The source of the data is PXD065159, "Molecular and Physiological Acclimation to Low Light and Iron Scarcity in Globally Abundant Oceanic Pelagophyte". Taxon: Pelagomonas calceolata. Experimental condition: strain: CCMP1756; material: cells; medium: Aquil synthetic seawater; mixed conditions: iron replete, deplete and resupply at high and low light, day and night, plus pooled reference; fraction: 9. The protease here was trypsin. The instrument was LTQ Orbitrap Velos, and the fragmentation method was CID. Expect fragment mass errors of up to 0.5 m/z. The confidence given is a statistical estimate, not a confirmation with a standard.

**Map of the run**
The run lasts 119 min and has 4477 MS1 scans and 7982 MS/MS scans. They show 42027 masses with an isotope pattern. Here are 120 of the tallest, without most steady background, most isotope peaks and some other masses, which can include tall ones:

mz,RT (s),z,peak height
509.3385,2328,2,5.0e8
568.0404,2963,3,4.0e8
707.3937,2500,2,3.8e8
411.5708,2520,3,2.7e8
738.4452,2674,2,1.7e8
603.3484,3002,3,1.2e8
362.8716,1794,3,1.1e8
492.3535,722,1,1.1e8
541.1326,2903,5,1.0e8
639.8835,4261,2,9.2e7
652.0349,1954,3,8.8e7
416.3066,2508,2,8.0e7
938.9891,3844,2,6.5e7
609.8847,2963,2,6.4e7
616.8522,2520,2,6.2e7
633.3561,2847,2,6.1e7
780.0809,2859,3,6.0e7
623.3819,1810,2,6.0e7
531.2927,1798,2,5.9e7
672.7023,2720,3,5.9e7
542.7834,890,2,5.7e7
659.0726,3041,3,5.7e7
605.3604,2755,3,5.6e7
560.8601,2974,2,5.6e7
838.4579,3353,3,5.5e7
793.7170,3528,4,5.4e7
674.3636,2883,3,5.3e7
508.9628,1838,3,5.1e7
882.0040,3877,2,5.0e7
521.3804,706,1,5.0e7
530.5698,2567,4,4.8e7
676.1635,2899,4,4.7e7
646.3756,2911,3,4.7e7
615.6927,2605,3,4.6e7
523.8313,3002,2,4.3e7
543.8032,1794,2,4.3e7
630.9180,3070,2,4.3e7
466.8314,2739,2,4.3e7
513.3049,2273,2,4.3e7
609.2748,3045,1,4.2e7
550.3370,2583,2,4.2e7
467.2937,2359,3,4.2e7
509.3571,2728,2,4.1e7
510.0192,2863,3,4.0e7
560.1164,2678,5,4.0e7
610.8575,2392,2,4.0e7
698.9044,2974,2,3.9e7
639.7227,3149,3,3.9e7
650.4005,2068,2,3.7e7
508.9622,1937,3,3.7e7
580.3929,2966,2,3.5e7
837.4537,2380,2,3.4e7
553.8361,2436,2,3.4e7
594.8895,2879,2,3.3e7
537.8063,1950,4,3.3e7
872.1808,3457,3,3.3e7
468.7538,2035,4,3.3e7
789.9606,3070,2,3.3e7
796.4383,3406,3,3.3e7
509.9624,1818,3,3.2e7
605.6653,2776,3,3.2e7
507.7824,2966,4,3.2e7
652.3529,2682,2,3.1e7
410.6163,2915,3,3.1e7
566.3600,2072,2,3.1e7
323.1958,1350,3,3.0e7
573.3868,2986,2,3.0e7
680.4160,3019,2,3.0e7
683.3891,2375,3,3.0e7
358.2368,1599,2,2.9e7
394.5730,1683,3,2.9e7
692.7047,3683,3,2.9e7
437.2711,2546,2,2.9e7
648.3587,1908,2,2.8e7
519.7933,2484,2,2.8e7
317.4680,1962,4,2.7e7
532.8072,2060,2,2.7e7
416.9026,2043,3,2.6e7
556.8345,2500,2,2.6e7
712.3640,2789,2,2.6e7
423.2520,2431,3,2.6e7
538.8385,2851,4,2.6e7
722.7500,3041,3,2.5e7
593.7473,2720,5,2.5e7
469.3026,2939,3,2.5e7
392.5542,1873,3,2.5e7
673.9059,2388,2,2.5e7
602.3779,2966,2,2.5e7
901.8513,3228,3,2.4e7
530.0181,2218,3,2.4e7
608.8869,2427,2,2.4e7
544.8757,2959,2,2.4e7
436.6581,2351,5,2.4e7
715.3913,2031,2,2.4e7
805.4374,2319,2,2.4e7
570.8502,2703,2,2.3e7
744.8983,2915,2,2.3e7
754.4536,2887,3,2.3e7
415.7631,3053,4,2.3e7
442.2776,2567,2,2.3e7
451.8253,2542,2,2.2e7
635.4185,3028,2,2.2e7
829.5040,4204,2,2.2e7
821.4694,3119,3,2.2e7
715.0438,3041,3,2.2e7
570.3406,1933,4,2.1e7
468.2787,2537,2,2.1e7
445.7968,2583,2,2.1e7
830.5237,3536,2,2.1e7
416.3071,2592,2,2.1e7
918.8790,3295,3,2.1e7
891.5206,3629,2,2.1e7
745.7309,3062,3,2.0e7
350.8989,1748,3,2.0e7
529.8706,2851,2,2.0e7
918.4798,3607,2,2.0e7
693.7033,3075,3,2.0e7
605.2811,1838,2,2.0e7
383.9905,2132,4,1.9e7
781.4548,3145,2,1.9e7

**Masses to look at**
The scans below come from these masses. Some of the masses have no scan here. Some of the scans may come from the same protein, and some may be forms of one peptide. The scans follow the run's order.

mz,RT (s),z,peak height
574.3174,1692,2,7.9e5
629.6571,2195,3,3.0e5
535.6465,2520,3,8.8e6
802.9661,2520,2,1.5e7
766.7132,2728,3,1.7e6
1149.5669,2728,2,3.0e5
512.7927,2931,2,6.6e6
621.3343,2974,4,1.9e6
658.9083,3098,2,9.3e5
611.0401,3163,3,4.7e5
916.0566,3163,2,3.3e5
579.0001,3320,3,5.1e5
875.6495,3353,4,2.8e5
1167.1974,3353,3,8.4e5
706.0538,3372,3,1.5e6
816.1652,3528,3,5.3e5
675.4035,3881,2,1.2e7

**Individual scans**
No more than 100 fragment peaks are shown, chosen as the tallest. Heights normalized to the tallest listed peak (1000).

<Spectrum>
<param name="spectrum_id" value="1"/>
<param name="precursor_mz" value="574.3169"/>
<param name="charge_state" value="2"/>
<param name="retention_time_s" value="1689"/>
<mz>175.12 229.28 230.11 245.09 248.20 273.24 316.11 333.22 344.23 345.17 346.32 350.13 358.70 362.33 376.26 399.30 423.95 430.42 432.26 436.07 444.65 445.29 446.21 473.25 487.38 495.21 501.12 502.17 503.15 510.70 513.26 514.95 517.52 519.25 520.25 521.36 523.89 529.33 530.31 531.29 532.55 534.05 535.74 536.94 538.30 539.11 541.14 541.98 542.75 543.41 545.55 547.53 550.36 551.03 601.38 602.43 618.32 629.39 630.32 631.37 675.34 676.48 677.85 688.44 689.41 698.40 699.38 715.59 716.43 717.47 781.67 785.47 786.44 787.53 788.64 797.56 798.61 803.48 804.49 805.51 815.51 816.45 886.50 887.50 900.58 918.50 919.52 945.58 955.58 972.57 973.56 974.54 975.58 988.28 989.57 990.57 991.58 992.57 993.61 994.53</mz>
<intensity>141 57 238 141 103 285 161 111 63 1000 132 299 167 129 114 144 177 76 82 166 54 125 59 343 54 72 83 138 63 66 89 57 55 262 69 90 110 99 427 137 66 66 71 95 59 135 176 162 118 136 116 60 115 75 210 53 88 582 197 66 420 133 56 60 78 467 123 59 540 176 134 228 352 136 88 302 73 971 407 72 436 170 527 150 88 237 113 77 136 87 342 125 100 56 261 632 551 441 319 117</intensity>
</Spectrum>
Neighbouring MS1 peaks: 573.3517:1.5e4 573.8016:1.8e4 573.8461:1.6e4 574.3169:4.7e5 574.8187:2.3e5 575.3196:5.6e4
Shortlist:
  [TMT6plex]-DQGVSVASR - very strong
Peak annotations: 175.12: y1, 333.22: y3, 432.26: y4, 519.25: y5, 618.32: y6, 675.34: y7, 803.48: y8, 345.17: b1, 473.25: b2, 530.31: b3, 629.39: b4, 716.43: b5, 815.51: b6, 886.50: b7, 973.56: b8, 785.47: y8-H2O, 513.26: b3-NH3, 698.40: b5-H2O, 955.58: b8-H2O, 445.29: a2, 688.44: a5, 945.58: a8, 601.38: y6-NH3 or a4, 520.25: y5 iso1, 531.29: b3 iso1, 630.32: b4 iso1, 676.48: y7 iso1, 717.47: b5 iso1, 804.49: y8 iso1, 816.45: b6 iso1, 887.50: b7 iso1, 974.54: b8 iso1

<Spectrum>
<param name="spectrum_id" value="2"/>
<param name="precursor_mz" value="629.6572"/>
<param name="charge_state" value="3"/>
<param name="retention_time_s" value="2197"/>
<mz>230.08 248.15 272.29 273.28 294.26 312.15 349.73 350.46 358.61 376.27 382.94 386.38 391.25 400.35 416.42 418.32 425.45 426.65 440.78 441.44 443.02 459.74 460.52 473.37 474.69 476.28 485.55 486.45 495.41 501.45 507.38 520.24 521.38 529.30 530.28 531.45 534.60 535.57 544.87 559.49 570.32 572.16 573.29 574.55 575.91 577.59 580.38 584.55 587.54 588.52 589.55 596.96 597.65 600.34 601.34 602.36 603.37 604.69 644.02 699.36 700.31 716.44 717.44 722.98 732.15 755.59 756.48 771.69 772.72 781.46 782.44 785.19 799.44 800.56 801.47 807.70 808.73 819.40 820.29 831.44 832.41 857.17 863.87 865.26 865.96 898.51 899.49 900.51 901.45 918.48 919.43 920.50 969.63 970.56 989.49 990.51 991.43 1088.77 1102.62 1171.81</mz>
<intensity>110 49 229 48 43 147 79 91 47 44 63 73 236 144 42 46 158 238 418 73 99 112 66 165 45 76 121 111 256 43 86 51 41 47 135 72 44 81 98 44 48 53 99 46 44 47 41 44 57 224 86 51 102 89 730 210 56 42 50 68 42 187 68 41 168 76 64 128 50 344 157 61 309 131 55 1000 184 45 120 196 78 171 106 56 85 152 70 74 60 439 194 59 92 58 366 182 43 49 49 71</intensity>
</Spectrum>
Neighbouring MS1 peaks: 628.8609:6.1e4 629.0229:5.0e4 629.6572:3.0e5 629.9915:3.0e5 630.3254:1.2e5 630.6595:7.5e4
Shortlist:
  [TMT6plex]-EGNAPTVASDQYLHR - very strong
Peak annotations: 312.15: y2, 716.44: y5, 831.44: y6, 918.48: y7, 459.74: y7++, 989.49: y8, 495.41: y8++, 544.87: y9++, 644.02: y11++, 530.28: b3, 601.34: b4, 799.44: b6, 400.35: b6++, 898.51: b7, 969.63: b8, 732.15: b12++, 857.17: b14++, 570.32: y4-H2O, 699.36: y5-NH3, 900.51: y7-H2O, 781.46: b6-H2O, 440.78: b7-H2O++, 485.55: b8++ or y13-H2O+++, 602.36: b4 iso1, 717.44: y5 iso1, 800.56: b6 iso1, 832.41: y6 iso1, 899.49: b7 iso1, 919.43: y7 iso1, 970.56: b8 iso1, 990.51: y8 iso1

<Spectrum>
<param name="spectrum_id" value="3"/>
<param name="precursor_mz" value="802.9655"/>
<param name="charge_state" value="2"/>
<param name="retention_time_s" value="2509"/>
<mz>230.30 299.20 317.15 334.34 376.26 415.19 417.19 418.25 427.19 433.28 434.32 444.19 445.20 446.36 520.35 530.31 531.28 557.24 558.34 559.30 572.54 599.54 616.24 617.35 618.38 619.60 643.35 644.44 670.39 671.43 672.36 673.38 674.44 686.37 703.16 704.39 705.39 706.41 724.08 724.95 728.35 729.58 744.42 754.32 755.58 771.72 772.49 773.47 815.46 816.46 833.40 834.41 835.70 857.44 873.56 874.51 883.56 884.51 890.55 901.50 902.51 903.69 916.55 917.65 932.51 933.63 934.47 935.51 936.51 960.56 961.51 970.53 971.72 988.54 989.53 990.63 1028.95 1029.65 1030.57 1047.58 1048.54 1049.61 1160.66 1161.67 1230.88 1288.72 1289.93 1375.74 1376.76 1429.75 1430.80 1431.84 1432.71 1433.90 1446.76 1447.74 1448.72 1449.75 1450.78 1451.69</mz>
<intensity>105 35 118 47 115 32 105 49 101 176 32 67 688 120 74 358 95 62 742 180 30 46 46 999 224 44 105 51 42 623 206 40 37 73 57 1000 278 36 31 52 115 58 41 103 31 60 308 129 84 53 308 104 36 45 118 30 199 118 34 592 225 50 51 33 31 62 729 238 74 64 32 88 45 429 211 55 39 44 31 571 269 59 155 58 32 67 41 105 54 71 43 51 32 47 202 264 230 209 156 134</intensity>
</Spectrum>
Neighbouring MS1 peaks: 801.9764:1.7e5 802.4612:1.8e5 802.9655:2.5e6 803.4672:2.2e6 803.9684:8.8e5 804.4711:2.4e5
Shortlist:
  [TMT6plex]-SQILTESPSGK[TMT6plex] - very strong
Peak annotations: 376.26: y1, 433.28: y2, 520.35: y3, 617.35: y4, 704.39: y5, 833.40: y6, 934.47: y7, 1047.58: y8, 1160.66: y9, 1288.72: y10, 317.15: b1, 445.20: b2, 558.34: b3, 671.43: b4, 772.49: b5, 901.50: b6, 988.54: b7, 415.19: y2-H2O, 686.37: y5-H2O, 815.46: y6-H2O, 916.55: y7-H2O, 1029.65: y8-H2O, 427.19: b2-H2O, 883.56: b6-H2O, 970.53: b7-H2O, 530.31: a3, 643.35: a4, 744.42: a5, 960.56: a7, 417.19: a2 or y6++, 434.32: y2 iso1, 446.36: b2 iso1, 559.30: b3 iso1, 618.38: y4 iso1, 672.36: b4 iso1, 705.39: y5 iso1, 773.47: b5 iso1, 834.41: y6 iso1, 902.51: b6 iso1, 917.65: y7-H2O iso1, 935.51: y7 iso1, 971.72: b7-H2O iso1, 989.53: b7 iso1, 1048.54: y8 iso1, 1161.67: y9 iso1

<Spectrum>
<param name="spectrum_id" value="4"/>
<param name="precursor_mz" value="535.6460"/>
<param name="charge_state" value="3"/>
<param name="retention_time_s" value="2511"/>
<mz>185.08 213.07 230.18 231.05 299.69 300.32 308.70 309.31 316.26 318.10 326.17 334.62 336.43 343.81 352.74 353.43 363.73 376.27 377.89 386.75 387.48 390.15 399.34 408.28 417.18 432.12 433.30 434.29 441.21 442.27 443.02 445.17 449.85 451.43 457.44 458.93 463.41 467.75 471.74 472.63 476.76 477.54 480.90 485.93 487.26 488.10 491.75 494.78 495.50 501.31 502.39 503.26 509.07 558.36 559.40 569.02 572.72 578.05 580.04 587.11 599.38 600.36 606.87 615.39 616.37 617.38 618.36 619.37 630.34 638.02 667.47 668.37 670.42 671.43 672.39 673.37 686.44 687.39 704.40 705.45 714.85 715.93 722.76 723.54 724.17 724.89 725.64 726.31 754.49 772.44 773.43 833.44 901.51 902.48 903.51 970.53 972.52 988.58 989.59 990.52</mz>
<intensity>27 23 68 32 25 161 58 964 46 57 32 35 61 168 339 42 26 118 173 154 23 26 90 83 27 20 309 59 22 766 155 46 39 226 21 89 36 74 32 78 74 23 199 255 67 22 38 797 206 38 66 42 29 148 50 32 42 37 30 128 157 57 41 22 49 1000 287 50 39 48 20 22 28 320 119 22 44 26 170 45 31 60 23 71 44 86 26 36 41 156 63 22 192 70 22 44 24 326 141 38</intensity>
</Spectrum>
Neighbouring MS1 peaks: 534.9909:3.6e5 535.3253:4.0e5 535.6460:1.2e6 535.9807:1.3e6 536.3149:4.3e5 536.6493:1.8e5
The same neutral mass as scan 3, at another charge and at about the same time. The peaks in common include that scan's b5, b6, b7, y1, y2, y4, y5 and y6.
Shortlist:
  [TMT6plex]-SQILTESPSGK[TMT6plex] - very strong
Peak annotations: 376.27: y1, 433.30: y2, 617.38: y4, 309.31: y4++, 704.40: y5, 352.74: y5++, 833.44: y6, 467.75: y7++, 445.17: b2, 558.36: b3, 671.43: b4, 772.44: b5, 386.75: b5++, 901.51: b6, 451.43: b6++, 988.58: b7, 494.78: b7++, 587.11: b9++, 599.38: y4-H2O, 343.81: y5-H2O++, 408.28: y6-H2O++, 458.93: y7-H2O++, 377.89: b5-H2O++, 442.27: b6-H2O++, 485.93: b7-H2O++, 434.29: y2 iso1, 559.40: b3 iso1, 618.36: y4 iso1, 672.39: b4 iso1, 705.45: y5 iso1, 773.43: b5 iso1, 902.48: b6 iso1, 989.59: b7 iso1

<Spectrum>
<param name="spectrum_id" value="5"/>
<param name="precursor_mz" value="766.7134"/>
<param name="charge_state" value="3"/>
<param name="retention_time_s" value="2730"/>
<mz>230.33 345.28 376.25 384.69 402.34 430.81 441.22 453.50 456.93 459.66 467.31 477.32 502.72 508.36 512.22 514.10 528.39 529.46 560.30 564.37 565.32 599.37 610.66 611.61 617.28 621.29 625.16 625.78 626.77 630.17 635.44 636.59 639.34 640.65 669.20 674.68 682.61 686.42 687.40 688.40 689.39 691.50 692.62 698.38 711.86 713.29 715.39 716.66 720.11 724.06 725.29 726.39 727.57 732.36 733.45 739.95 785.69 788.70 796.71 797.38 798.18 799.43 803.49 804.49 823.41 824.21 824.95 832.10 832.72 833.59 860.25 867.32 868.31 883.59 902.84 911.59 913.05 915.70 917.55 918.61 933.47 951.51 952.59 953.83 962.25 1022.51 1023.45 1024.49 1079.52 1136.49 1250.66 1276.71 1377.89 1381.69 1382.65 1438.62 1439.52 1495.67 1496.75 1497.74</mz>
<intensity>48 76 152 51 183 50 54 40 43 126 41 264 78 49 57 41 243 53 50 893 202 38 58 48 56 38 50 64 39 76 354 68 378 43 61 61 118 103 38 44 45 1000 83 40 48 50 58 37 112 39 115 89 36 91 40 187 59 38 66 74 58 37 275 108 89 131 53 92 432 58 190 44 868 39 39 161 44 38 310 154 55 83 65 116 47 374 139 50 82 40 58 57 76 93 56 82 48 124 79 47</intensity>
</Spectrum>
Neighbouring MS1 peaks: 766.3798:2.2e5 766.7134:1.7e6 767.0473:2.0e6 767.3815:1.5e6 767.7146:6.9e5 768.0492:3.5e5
Shortlist:
  [TMT6plex]-DYMNPTAGGNMGGPAASTK[TMT6plex] - very strong
Peak annotations: 376.25: y1, 477.32: y2, 564.37: y3, 635.44: y4, 803.49: y6, 402.34: y6++, 430.81: y7++, 917.55: y8, 1276.71: y12, 345.28: b1, 508.36: b2, 639.34: b3, 951.51: b6, 1022.51: b7, 1079.52: b8, 1136.49: b9, 1250.66: b10, 625.78: b10++, 1381.69: b11, 691.50: b11++, 1438.62: b12, 720.11: b12++, 1495.67: b13, 832.72: b15++, 868.31: b16++, 911.59: b17++, 688.40: y5-H2O, 689.39: y5-NH3, 621.29: b3-H2O, 933.47: b6-H2O, 682.61: b11-H2O++, 823.41: b15-H2O++, 725.29: y14++ or a4, 565.32: y3 iso1, 636.59: y4 iso1, 804.49: y6 iso1, 918.61: y8 iso1, 952.59: b6 iso1, 1023.45: b7 iso1, 1382.65: b11 iso1, 1439.52: b12 iso1, 1496.75: b13 iso1

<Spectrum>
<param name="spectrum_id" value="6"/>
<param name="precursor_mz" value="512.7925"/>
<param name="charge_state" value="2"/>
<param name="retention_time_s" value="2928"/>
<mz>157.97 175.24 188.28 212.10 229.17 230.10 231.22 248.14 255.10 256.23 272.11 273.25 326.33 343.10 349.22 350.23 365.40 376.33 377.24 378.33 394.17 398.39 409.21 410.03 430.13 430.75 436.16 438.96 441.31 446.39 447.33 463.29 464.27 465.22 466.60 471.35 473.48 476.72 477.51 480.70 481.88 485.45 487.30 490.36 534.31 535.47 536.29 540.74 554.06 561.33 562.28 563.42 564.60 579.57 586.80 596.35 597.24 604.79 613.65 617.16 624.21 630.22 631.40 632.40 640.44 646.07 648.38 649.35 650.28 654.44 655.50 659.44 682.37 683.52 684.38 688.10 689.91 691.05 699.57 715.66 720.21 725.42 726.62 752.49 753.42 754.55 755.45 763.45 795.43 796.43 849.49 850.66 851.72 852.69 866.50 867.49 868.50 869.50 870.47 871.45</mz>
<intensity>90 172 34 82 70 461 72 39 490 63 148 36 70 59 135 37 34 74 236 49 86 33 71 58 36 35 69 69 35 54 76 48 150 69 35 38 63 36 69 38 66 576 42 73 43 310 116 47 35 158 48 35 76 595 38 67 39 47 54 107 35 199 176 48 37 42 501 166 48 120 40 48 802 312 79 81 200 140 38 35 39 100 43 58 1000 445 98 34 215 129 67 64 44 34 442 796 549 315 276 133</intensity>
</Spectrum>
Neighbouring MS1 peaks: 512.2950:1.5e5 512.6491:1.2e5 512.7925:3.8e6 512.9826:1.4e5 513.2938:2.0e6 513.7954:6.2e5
Shortlist:
  [TMT6plex]-FSAFAPR - very strong
Peak annotations: 175.24: y1, 272.11: y2, 490.36: y4, 561.33: y5, 648.38: y6, 377.24: b1, 464.27: b2, 535.47: b3, 682.37: b4, 753.42: b5, 349.22: a1, 654.44: a4, 725.42: a5, 378.33: b1 iso1, 536.29: b3 iso1, 562.28: y5 iso1, 649.35: y6 iso1, 683.52: b4 iso1, 754.55: b5 iso1

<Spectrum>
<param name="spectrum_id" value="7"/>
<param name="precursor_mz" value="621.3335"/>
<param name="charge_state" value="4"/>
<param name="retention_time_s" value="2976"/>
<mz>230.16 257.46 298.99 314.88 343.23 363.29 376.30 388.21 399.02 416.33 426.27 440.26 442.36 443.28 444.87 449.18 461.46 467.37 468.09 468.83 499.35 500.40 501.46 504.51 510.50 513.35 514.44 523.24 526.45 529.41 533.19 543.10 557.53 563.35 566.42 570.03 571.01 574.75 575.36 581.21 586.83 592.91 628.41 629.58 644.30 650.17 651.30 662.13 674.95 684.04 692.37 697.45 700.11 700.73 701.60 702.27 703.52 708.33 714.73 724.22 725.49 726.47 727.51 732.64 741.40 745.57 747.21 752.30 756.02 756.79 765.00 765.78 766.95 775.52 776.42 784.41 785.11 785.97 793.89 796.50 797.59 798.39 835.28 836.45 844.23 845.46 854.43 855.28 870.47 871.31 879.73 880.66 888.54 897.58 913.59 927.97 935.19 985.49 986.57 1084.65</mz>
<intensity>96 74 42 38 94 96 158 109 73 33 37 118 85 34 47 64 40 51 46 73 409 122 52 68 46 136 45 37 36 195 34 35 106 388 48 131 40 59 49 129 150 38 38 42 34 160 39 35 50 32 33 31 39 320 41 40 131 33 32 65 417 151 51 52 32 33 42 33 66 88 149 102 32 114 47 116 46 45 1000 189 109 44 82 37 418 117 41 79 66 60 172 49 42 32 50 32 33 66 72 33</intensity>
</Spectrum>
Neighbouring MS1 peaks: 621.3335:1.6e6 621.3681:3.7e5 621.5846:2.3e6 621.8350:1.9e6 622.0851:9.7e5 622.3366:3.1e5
Shortlist:
  [TMT6plex]-IVGPEATGETC[Carbamidomethyl]HIIFDHK[TMT6plex] - very strong
Peak annotations: 376.30: y1, 513.35: y2, 628.41: y3, 775.52: y4, 388.21: y4++, 888.54: y5, 570.03: y7++, 700.73: y9++, 765.00: y10++, 793.89: y11++, 529.41: y11+++, 844.23: y12++, 563.35: y12+++, 879.73: y13++, 586.83: y13+++, 343.23: b1, 442.36: b2, 499.35: b3, 725.49: b5, 363.29: b5++, 796.50: b6, 897.58: b7, 741.40: b12++, 854.43: b14++, 927.97: b15++, 985.49: b16++, 784.41: y11-H2O++, 443.28: b2 iso1, 500.40: b3 iso1, 514.44: y2 iso1, 726.47: b5 iso1, 776.42: y4 iso1, 797.59: b6 iso1

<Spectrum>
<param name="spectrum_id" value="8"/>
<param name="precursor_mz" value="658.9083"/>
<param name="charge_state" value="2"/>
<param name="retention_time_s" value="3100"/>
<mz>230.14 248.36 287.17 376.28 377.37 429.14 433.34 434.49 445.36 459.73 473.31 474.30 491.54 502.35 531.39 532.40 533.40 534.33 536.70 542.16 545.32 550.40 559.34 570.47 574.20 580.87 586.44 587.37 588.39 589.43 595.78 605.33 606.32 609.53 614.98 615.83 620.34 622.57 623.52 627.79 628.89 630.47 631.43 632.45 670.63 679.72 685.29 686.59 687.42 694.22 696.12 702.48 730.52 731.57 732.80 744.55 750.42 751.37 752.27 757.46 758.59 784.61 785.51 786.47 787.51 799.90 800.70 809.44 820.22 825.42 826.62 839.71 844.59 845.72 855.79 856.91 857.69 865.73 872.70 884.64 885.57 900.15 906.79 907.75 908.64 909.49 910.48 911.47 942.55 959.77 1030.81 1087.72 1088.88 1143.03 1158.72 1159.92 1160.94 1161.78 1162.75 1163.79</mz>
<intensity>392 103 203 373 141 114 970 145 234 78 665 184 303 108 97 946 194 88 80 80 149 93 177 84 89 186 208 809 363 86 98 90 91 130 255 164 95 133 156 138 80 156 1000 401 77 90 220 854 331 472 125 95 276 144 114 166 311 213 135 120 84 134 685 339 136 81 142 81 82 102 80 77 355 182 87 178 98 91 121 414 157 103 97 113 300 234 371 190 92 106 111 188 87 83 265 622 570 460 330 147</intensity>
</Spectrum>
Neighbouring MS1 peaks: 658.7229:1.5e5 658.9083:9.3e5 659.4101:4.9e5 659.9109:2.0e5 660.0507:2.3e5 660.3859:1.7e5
Shortlist:
  [TMT6plex]-GWNVVVGK[TMT6plex] - very strong
Peak annotations: 376.28: y1, 433.34: y2, 532.40: y3, 631.43: y4, 730.52: y5, 844.59: y6, 1030.81: y7, 287.17: b1, 473.31: b2, 587.37: b3, 785.51: b5, 884.64: b6, 445.36: a2, 559.34: a3, 434.49: y2 iso1, 474.30: b2 iso1, 533.40: y3 iso1, 588.39: b3 iso1, 632.45: y4 iso1, 731.57: y5 iso1, 786.47: b5 iso1, 845.72: y6 iso1, 885.57: b6 iso1

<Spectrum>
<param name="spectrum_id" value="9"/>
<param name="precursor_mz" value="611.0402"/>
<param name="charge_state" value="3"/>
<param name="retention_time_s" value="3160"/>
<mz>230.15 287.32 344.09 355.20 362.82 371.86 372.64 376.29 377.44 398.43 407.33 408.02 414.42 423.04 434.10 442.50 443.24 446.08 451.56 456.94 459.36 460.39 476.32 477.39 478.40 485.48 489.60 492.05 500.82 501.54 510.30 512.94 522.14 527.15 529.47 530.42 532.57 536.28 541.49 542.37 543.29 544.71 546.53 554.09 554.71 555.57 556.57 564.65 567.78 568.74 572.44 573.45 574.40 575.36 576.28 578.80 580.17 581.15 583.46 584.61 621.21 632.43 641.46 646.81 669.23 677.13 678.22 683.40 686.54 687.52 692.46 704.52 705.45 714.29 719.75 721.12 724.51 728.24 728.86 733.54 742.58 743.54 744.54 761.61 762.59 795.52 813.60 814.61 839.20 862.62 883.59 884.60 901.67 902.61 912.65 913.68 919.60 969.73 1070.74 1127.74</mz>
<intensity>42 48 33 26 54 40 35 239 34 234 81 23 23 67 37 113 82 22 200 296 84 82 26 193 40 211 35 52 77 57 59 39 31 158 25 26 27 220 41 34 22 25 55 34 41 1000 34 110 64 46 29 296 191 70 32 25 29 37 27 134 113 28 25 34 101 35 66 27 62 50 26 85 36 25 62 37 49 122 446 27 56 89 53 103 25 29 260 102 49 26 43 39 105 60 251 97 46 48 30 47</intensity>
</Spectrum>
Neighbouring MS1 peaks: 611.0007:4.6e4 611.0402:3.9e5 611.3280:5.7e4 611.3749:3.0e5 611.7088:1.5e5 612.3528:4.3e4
Shortlist:
  [TMT6plex]-LALGGTAVGTGLNTK[TMT6plex] - very strong
Peak annotations: 376.29: y1, 477.39: y2, 704.52: y4, 761.61: y5, 862.62: y6, 919.60: y7, 414.42: b2, 584.61: b4, 641.46: b5, 742.58: b6, 813.60: b7, 407.33: b7++, 912.65: b8, 456.94: b8++, 969.73: b9, 485.48: b9++, 1070.74: b10, 1127.74: b11, 564.65: b11++, 621.21: b12++, 728.86: b14++, 459.36: y2-H2O, 573.45: y3-H2O, 743.54: y5-H2O, 451.56: y7-H2O++, 398.43: b7-H2O++, 555.57: b11-H2O++, 669.23: b13-H2O++, 527.15: b10-H2O++ or b3, 536.28: b10++ or y9-H2O++, 377.44: y1 iso1, 478.40: y2 iso1, 705.45: y4 iso1, 762.59: y5 iso1, 814.61: b7 iso1, 913.68: b8 iso1

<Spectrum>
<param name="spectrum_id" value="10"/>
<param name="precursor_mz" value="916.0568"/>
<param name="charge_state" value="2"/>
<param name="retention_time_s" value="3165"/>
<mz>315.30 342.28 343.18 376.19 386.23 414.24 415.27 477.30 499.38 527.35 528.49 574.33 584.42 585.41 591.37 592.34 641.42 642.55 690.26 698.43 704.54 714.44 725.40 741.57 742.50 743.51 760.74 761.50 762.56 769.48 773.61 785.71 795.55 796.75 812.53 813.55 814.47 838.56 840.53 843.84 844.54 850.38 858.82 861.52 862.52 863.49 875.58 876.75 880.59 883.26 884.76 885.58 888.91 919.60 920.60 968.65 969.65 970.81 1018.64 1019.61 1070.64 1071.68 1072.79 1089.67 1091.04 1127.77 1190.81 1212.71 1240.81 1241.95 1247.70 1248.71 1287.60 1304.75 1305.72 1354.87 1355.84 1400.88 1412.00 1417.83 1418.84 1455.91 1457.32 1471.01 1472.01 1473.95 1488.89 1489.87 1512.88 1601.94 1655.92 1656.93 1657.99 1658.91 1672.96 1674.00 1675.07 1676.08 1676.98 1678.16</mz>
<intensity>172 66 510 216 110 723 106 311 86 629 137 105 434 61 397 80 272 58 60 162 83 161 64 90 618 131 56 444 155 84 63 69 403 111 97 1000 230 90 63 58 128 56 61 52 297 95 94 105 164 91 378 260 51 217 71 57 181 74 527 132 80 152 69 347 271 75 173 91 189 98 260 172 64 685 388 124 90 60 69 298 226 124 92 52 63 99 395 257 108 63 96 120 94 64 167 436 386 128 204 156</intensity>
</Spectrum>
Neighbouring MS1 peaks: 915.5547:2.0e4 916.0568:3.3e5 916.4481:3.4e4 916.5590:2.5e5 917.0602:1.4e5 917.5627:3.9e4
The same neutral mass as scan 9, in a different charge state and at about the same time. The peaks in common include scan 9's b10, b11, y1, y2, y4, y5, y6 and y7.
Shortlist:
  [TMT6plex]-LALGGTAVGTGLNTK[TMT6plex] - very strong
Peak annotations: 376.19: y1, 477.30: y2, 591.37: y3, 704.54: y4, 761.50: y5, 862.52: y6, 919.60: y7, 1018.64: y8, 1089.67: y9, 1190.81: y10, 1247.70: y11, 1304.75: y12, 1417.83: y13, 1488.89: y14, 343.18: b1, 414.24: b2, 527.35: b3, 584.42: b4, 641.42: b5, 742.50: b6, 813.55: b7, 969.65: b9, 1070.64: b10, 1127.77: b11, 1240.81: b12, 1354.87: b13, 1455.91: b14, 574.33: y3-NH3, 844.54: y6-H2O, 1071.68: y9-H2O, 1400.88: y13-NH3, 725.40: b6-NH3, 795.55: b7-H2O, 315.30: a1, 386.23: a2, 499.38: a3, 714.44: a6, 1212.71: a12, 415.27: b2 iso1, 528.49: b3 iso1, 585.41: b4 iso1, 592.34: y3 iso1, 642.55: b5 iso1, 762.56: y5 iso1, 796.75: b7-H2O iso1, 814.47: b7 iso1, 863.49: y6 iso1, 920.60: y7 iso1, 970.81: b9 iso1, 1019.61: y8 iso1, 1072.79: y9-H2O iso1, 1241.95: b12 iso1, 1248.71: y11 iso1, 1305.72: y12 iso1, 1355.84: b13 iso1, 1418.84: y13 iso1, 1489.87: y14 iso1

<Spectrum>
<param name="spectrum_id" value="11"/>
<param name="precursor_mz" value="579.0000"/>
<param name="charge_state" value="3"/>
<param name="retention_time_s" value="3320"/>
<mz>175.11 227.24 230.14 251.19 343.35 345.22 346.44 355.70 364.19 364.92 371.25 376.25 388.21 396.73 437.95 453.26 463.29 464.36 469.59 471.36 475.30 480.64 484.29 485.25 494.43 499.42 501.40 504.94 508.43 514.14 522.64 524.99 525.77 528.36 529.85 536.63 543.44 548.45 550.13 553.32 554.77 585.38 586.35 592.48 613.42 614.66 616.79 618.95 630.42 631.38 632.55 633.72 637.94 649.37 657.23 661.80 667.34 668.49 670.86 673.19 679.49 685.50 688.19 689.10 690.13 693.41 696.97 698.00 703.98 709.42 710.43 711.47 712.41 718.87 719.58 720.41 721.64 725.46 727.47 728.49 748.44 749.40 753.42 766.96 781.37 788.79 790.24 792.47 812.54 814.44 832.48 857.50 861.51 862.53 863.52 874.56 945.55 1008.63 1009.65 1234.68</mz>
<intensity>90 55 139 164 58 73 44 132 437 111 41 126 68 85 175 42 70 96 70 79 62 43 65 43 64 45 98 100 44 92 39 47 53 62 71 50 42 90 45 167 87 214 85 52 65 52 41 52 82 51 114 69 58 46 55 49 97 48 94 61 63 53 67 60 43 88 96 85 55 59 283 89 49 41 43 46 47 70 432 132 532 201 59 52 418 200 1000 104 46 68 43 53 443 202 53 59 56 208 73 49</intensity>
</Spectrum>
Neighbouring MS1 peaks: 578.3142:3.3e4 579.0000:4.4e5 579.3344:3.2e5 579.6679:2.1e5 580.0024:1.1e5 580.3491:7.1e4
Shortlist:
  [TMT6plex]-LQGGYLFPEIGRR - very strong
Peak annotations: 175.11: y1, 388.21: y3, 501.40: y4, 251.19: y4++, 630.42: y5, 727.47: y6, 364.19: y6++, 874.56: y7, 437.95: y7++, 494.43: y8++, 696.97: y12++, 343.35: b1, 471.36: b2, 528.36: b3, 585.38: b4, 748.44: b5, 861.51: b6, 1008.63: b7, 504.94: b7++, 553.32: b8++, 1234.68: b9, 781.37: b12++, 371.25: y3-NH3, 484.29: y4-NH3, 613.42: y5-NH3, 710.43: y6-NH3, 355.70: y6-NH3++ or y6-H2O++, 586.35: b4 iso1, 711.47: y6-NH3 iso1, 728.49: y6 iso1, 749.40: b5 iso1, 862.53: b6 iso1, 1009.65: b7 iso1

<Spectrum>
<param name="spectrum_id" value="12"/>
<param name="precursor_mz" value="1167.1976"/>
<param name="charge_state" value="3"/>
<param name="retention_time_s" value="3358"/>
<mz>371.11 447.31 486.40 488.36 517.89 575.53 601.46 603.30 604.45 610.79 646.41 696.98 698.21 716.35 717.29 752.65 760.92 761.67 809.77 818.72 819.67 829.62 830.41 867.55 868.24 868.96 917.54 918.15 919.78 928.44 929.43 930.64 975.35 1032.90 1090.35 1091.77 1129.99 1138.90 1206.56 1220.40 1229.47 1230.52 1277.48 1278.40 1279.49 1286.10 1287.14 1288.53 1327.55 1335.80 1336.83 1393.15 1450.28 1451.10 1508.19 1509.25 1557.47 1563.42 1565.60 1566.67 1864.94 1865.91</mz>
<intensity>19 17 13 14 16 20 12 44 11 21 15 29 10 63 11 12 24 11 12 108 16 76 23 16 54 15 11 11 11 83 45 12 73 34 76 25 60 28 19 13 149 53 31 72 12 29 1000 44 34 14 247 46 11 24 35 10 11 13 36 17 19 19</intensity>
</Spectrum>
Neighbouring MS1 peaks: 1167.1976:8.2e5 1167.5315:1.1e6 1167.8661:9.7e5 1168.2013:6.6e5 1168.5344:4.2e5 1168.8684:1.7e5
Shortlist:
  [Acetyl]-ADAADDDLVDYDDDDVVDQTAADDK[TMT6plex]DAK[TMT6plex] - very strong
Peak annotations: 575.53: y6++, 696.98: y9++, 818.72: y11++, 868.24: y12++, 975.35: y14++, 1032.90: y15++, 1090.35: y16++, 1229.47: y18++, 1508.19: y23++, 1565.60: y24++, 1129.99: y27+++, 716.35: b7, 829.62: b8, 928.44: b9, 1864.94: b17, 1138.90: y17-H2O++, 717.29: b7 iso1, 929.43: b9 iso1, 1865.91: b17 iso1

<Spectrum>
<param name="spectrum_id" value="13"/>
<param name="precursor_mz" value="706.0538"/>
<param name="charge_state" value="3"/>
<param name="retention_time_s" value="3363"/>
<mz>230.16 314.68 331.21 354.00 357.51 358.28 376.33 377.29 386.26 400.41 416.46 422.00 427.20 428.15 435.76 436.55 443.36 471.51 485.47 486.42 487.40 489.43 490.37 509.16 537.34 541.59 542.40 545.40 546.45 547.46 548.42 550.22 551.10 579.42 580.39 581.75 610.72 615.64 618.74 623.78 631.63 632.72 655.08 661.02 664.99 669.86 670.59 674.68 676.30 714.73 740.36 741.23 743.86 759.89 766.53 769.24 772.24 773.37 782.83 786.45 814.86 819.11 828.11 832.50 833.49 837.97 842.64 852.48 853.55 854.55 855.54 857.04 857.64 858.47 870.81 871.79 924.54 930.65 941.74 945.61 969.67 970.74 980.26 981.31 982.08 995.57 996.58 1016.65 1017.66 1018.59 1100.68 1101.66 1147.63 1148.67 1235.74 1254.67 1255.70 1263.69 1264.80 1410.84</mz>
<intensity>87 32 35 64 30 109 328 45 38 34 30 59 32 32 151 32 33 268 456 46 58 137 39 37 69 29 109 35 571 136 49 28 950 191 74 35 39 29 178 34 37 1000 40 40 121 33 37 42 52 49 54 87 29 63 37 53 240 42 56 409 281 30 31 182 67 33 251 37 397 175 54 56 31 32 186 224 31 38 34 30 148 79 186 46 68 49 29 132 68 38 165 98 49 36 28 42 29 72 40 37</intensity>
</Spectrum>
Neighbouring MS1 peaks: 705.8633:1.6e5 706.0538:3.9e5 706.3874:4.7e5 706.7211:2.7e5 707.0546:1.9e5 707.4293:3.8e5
Shortlist:
  [TMT6plex]-RLENGAVMYFC[Carbamidomethyl]GLK[TMT6plex] - very strong
Peak annotations: 376.33: y1, 489.43: y2, 546.45: y3, 853.55: y5, 1016.65: y6, 1147.63: y7, 386.26: b1, 435.76: b6++, 969.67: b7, 485.47: b7++, 1100.68: b8, 551.10: b8++, 1263.69: b9, 632.72: b9++, 1410.84: b10, 814.86: b12++, 842.64: a6, 358.28: a1 or y1-H2O, 471.51: a2 or y2-H2O, 377.29: y1 iso1, 490.37: y2 iso1, 547.46: y3 iso1, 854.55: y5 iso1, 970.74: b7 iso1, 1017.66: y6 iso1, 1101.66: b8 iso1, 1148.67: y7 iso1, 1264.80: b9 iso1

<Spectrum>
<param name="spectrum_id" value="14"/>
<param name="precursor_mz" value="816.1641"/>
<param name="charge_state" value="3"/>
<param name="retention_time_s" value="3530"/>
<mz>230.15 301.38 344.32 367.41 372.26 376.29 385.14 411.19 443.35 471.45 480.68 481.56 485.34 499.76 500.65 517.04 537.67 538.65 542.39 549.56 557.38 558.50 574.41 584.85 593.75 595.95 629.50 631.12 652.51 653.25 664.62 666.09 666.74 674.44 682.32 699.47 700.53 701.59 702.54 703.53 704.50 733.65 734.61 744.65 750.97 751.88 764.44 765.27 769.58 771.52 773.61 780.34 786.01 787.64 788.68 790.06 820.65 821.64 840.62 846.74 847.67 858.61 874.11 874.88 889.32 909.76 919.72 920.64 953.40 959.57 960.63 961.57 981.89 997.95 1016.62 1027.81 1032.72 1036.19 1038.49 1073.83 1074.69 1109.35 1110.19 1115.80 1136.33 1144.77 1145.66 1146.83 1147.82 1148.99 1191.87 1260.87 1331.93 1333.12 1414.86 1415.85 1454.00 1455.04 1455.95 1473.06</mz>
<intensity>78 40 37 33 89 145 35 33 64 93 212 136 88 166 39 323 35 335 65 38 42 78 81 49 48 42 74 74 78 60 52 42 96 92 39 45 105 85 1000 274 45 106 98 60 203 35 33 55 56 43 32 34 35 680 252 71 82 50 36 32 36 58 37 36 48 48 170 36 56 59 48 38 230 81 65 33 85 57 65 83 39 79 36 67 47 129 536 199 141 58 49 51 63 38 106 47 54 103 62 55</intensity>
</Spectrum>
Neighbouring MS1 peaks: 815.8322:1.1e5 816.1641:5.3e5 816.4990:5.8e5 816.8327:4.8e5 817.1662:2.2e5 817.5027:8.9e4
Shortlist:
  [TMT6plex]-AALGSASATGVALDLVSK[TMT6plex]K[TMT6plex] - very strong
Peak annotations: 376.29: y1, 733.65: y2, 820.65: y3, 919.72: y4, 1032.72: y5, 517.04: y5++, 1147.82: y6, 574.41: y6++, 1260.87: y7, 1331.93: y8, 666.74: y8++, 744.65: y10++, 874.11: y13++, 909.76: y14++, 981.89: y16++, 1073.83: y18++, 301.38: b1, 372.26: b2, 485.34: b3, 542.39: b4, 629.50: b5, 700.53: b6, 787.64: b7, 858.61: b8, 959.57: b9, 480.68: b9++, 1016.62: b10, 1115.80: b11, 558.50: b11++, 1414.86: b14, 1036.19: b18++, 769.58: b7-H2O, 840.62: b8-H2O, 471.45: b9-H2O++, 499.76: b10-H2O++, 344.32: a2, 788.68: b7 iso1, 920.64: y4 iso1, 1148.99: y6 iso1, 1333.12: y8 iso1, 1415.85: b14 iso1

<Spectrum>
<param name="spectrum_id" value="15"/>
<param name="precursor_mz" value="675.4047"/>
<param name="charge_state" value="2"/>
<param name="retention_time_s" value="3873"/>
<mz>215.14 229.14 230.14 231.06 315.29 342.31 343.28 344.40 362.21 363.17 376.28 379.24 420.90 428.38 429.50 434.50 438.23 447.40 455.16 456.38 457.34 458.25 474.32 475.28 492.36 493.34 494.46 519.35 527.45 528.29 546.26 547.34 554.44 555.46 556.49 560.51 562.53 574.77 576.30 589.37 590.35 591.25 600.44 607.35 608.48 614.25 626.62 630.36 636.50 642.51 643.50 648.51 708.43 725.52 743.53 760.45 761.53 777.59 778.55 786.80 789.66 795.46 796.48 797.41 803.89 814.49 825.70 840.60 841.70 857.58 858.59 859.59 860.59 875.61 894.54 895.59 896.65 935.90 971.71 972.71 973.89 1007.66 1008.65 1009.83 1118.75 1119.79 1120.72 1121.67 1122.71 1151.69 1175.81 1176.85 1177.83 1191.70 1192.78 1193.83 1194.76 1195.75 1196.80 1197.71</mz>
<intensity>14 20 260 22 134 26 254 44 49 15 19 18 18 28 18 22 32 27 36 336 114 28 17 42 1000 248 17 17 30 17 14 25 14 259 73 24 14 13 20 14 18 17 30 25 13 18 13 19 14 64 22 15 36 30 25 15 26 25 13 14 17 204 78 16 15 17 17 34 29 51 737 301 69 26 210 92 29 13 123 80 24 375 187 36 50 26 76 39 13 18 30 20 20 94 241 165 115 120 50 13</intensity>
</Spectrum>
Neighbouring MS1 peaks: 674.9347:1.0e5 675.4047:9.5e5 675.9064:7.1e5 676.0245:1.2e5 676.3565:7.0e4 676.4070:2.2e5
Shortlist:
  [TMT6plex]-ILVSTDLFGR - very strong
Peak annotations: 492.36: y4, 607.35: y5, 708.43: y6, 795.46: y7, 894.54: y8, 1007.66: y9, 343.28: b1, 456.38: b2, 555.46: b3, 642.51: b4, 743.53: b5, 858.59: b6, 971.71: b7, 1118.75: b8, 1175.81: b9, 362.21: y3-NH3, 475.28: y4-NH3, 725.52: b5-H2O, 840.60: b6-H2O, 315.29: a1, 428.38: a2, 527.45: a3, 363.17: y3-NH3 iso1, 457.34: b2 iso1, 493.34: y4 iso1, 556.49: b3 iso1, 608.48: y5 iso1, 643.50: b4 iso1, 796.48: y7 iso1, 859.59: b6 iso1, 895.59: y8 iso1, 972.71: b7 iso1, 1008.65: y9 iso1, 1119.79: b8 iso1, 1176.85: b9 iso1

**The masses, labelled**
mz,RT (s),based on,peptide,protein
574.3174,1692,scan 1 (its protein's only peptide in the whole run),[TMT6plex]-DQGVSVASR,Dynein light chain (A0A6S8SDH5) (rests on one peptide)
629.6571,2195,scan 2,[TMT6plex]-EGNAPTVASDQYLHR,RNA helicase (A0A7S4E8S1)
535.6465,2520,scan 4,[TMT6plex]-SQILTESPSGK[TMT6plex],ferredoxin--NADP(+) reductase (A0A8J2ST07)
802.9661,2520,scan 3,[TMT6plex]-SQILTESPSGK[TMT6plex],ferredoxin--NADP(+) reductase (A0A8J2ST07)
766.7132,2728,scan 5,[TMT6plex]-DYMNPTAGGNMGGPAASTK[TMT6plex],ferredoxin--NADP(+) reductase (A0A8J2ST07)
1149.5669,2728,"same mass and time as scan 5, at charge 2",[TMT6plex]-DYMNPTAGGNMGGPAASTK[TMT6plex],ferredoxin--NADP(+) reductase (A0A8J2ST07)
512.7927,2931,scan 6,[TMT6plex]-FSAFAPR,Aminotransferase class I/classII large domain-containing protein (A0A8J2SWJ6)
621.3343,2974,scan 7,[TMT6plex]-IVGPEATGETC[Carbamidomethyl]HIIFDHK[TMT6plex],ferredoxin--NADP(+) reductase (A0A8J2ST07)
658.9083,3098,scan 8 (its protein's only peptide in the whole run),[TMT6plex]-GWNVVVGK[TMT6plex],Dynein light chain (A0A7S4E7C9) (rests on one peptide)
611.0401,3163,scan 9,[TMT6plex]-LALGGTAVGTGLNTK[TMT6plex],fumarate hydratase (A0A8J2SCA1)
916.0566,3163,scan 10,[TMT6plex]-LALGGTAVGTGLNTK[TMT6plex],fumarate hydratase (A0A8J2SCA1)
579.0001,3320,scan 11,[TMT6plex]-LQGGYLFPEIGRR,Aminotransferase class I/classII large domain-containing protein (A0A8J2SWJ6)
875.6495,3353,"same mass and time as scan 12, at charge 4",[Acetyl]-ADAADDDLVDYDDDDVVDQTAADDK[TMT6plex]DAK[TMT6plex],RNA helicase (A0A7S4E8S1)
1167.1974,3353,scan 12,[Acetyl]-ADAADDDLVDYDDDDVVDQTAADDK[TMT6plex]DAK[TMT6plex],RNA helicase (A0A7S4E8S1)
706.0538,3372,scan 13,[TMT6plex]-RLENGAVMYFC[Carbamidomethyl]GLK[TMT6plex],ferredoxin--NADP(+) reductase (A0A8J2ST07)
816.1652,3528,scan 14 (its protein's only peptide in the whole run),[TMT6plex]-AALGSASATGVALDLVSK[TMT6plex]K[TMT6plex],NAD(P)-binding domain-containing protein (A0A7S4A772) (rests on one peptide)
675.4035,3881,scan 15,[TMT6plex]-ILVSTDLFGR,RNA helicase (A0A7S4E8S1)

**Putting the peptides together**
- Scans 2, 12 and 15: 3 peptides of RNA helicase (PCAL00307_LOCUS13403, A0A7S4E8S1). These scans cover residues 2-29, 334-343 and 363-377 of its 429 residues.
- Scans 3, 4, 5, 7 and 13: 4 peptides of ferredoxin--NADP(+) reductase (PECAL_5P09640, A0A8J2ST07). These scans cover residues 33-62, 99-116 and 319-332 of its 371 residues.
- Scans 6 and 11: 2 peptides of Aminotransferase class I/classII large domain-containing protein (PECAL_4P15260, A0A8J2SWJ6). These scans cover residues 25-37 and 399-405 of its 424 residues.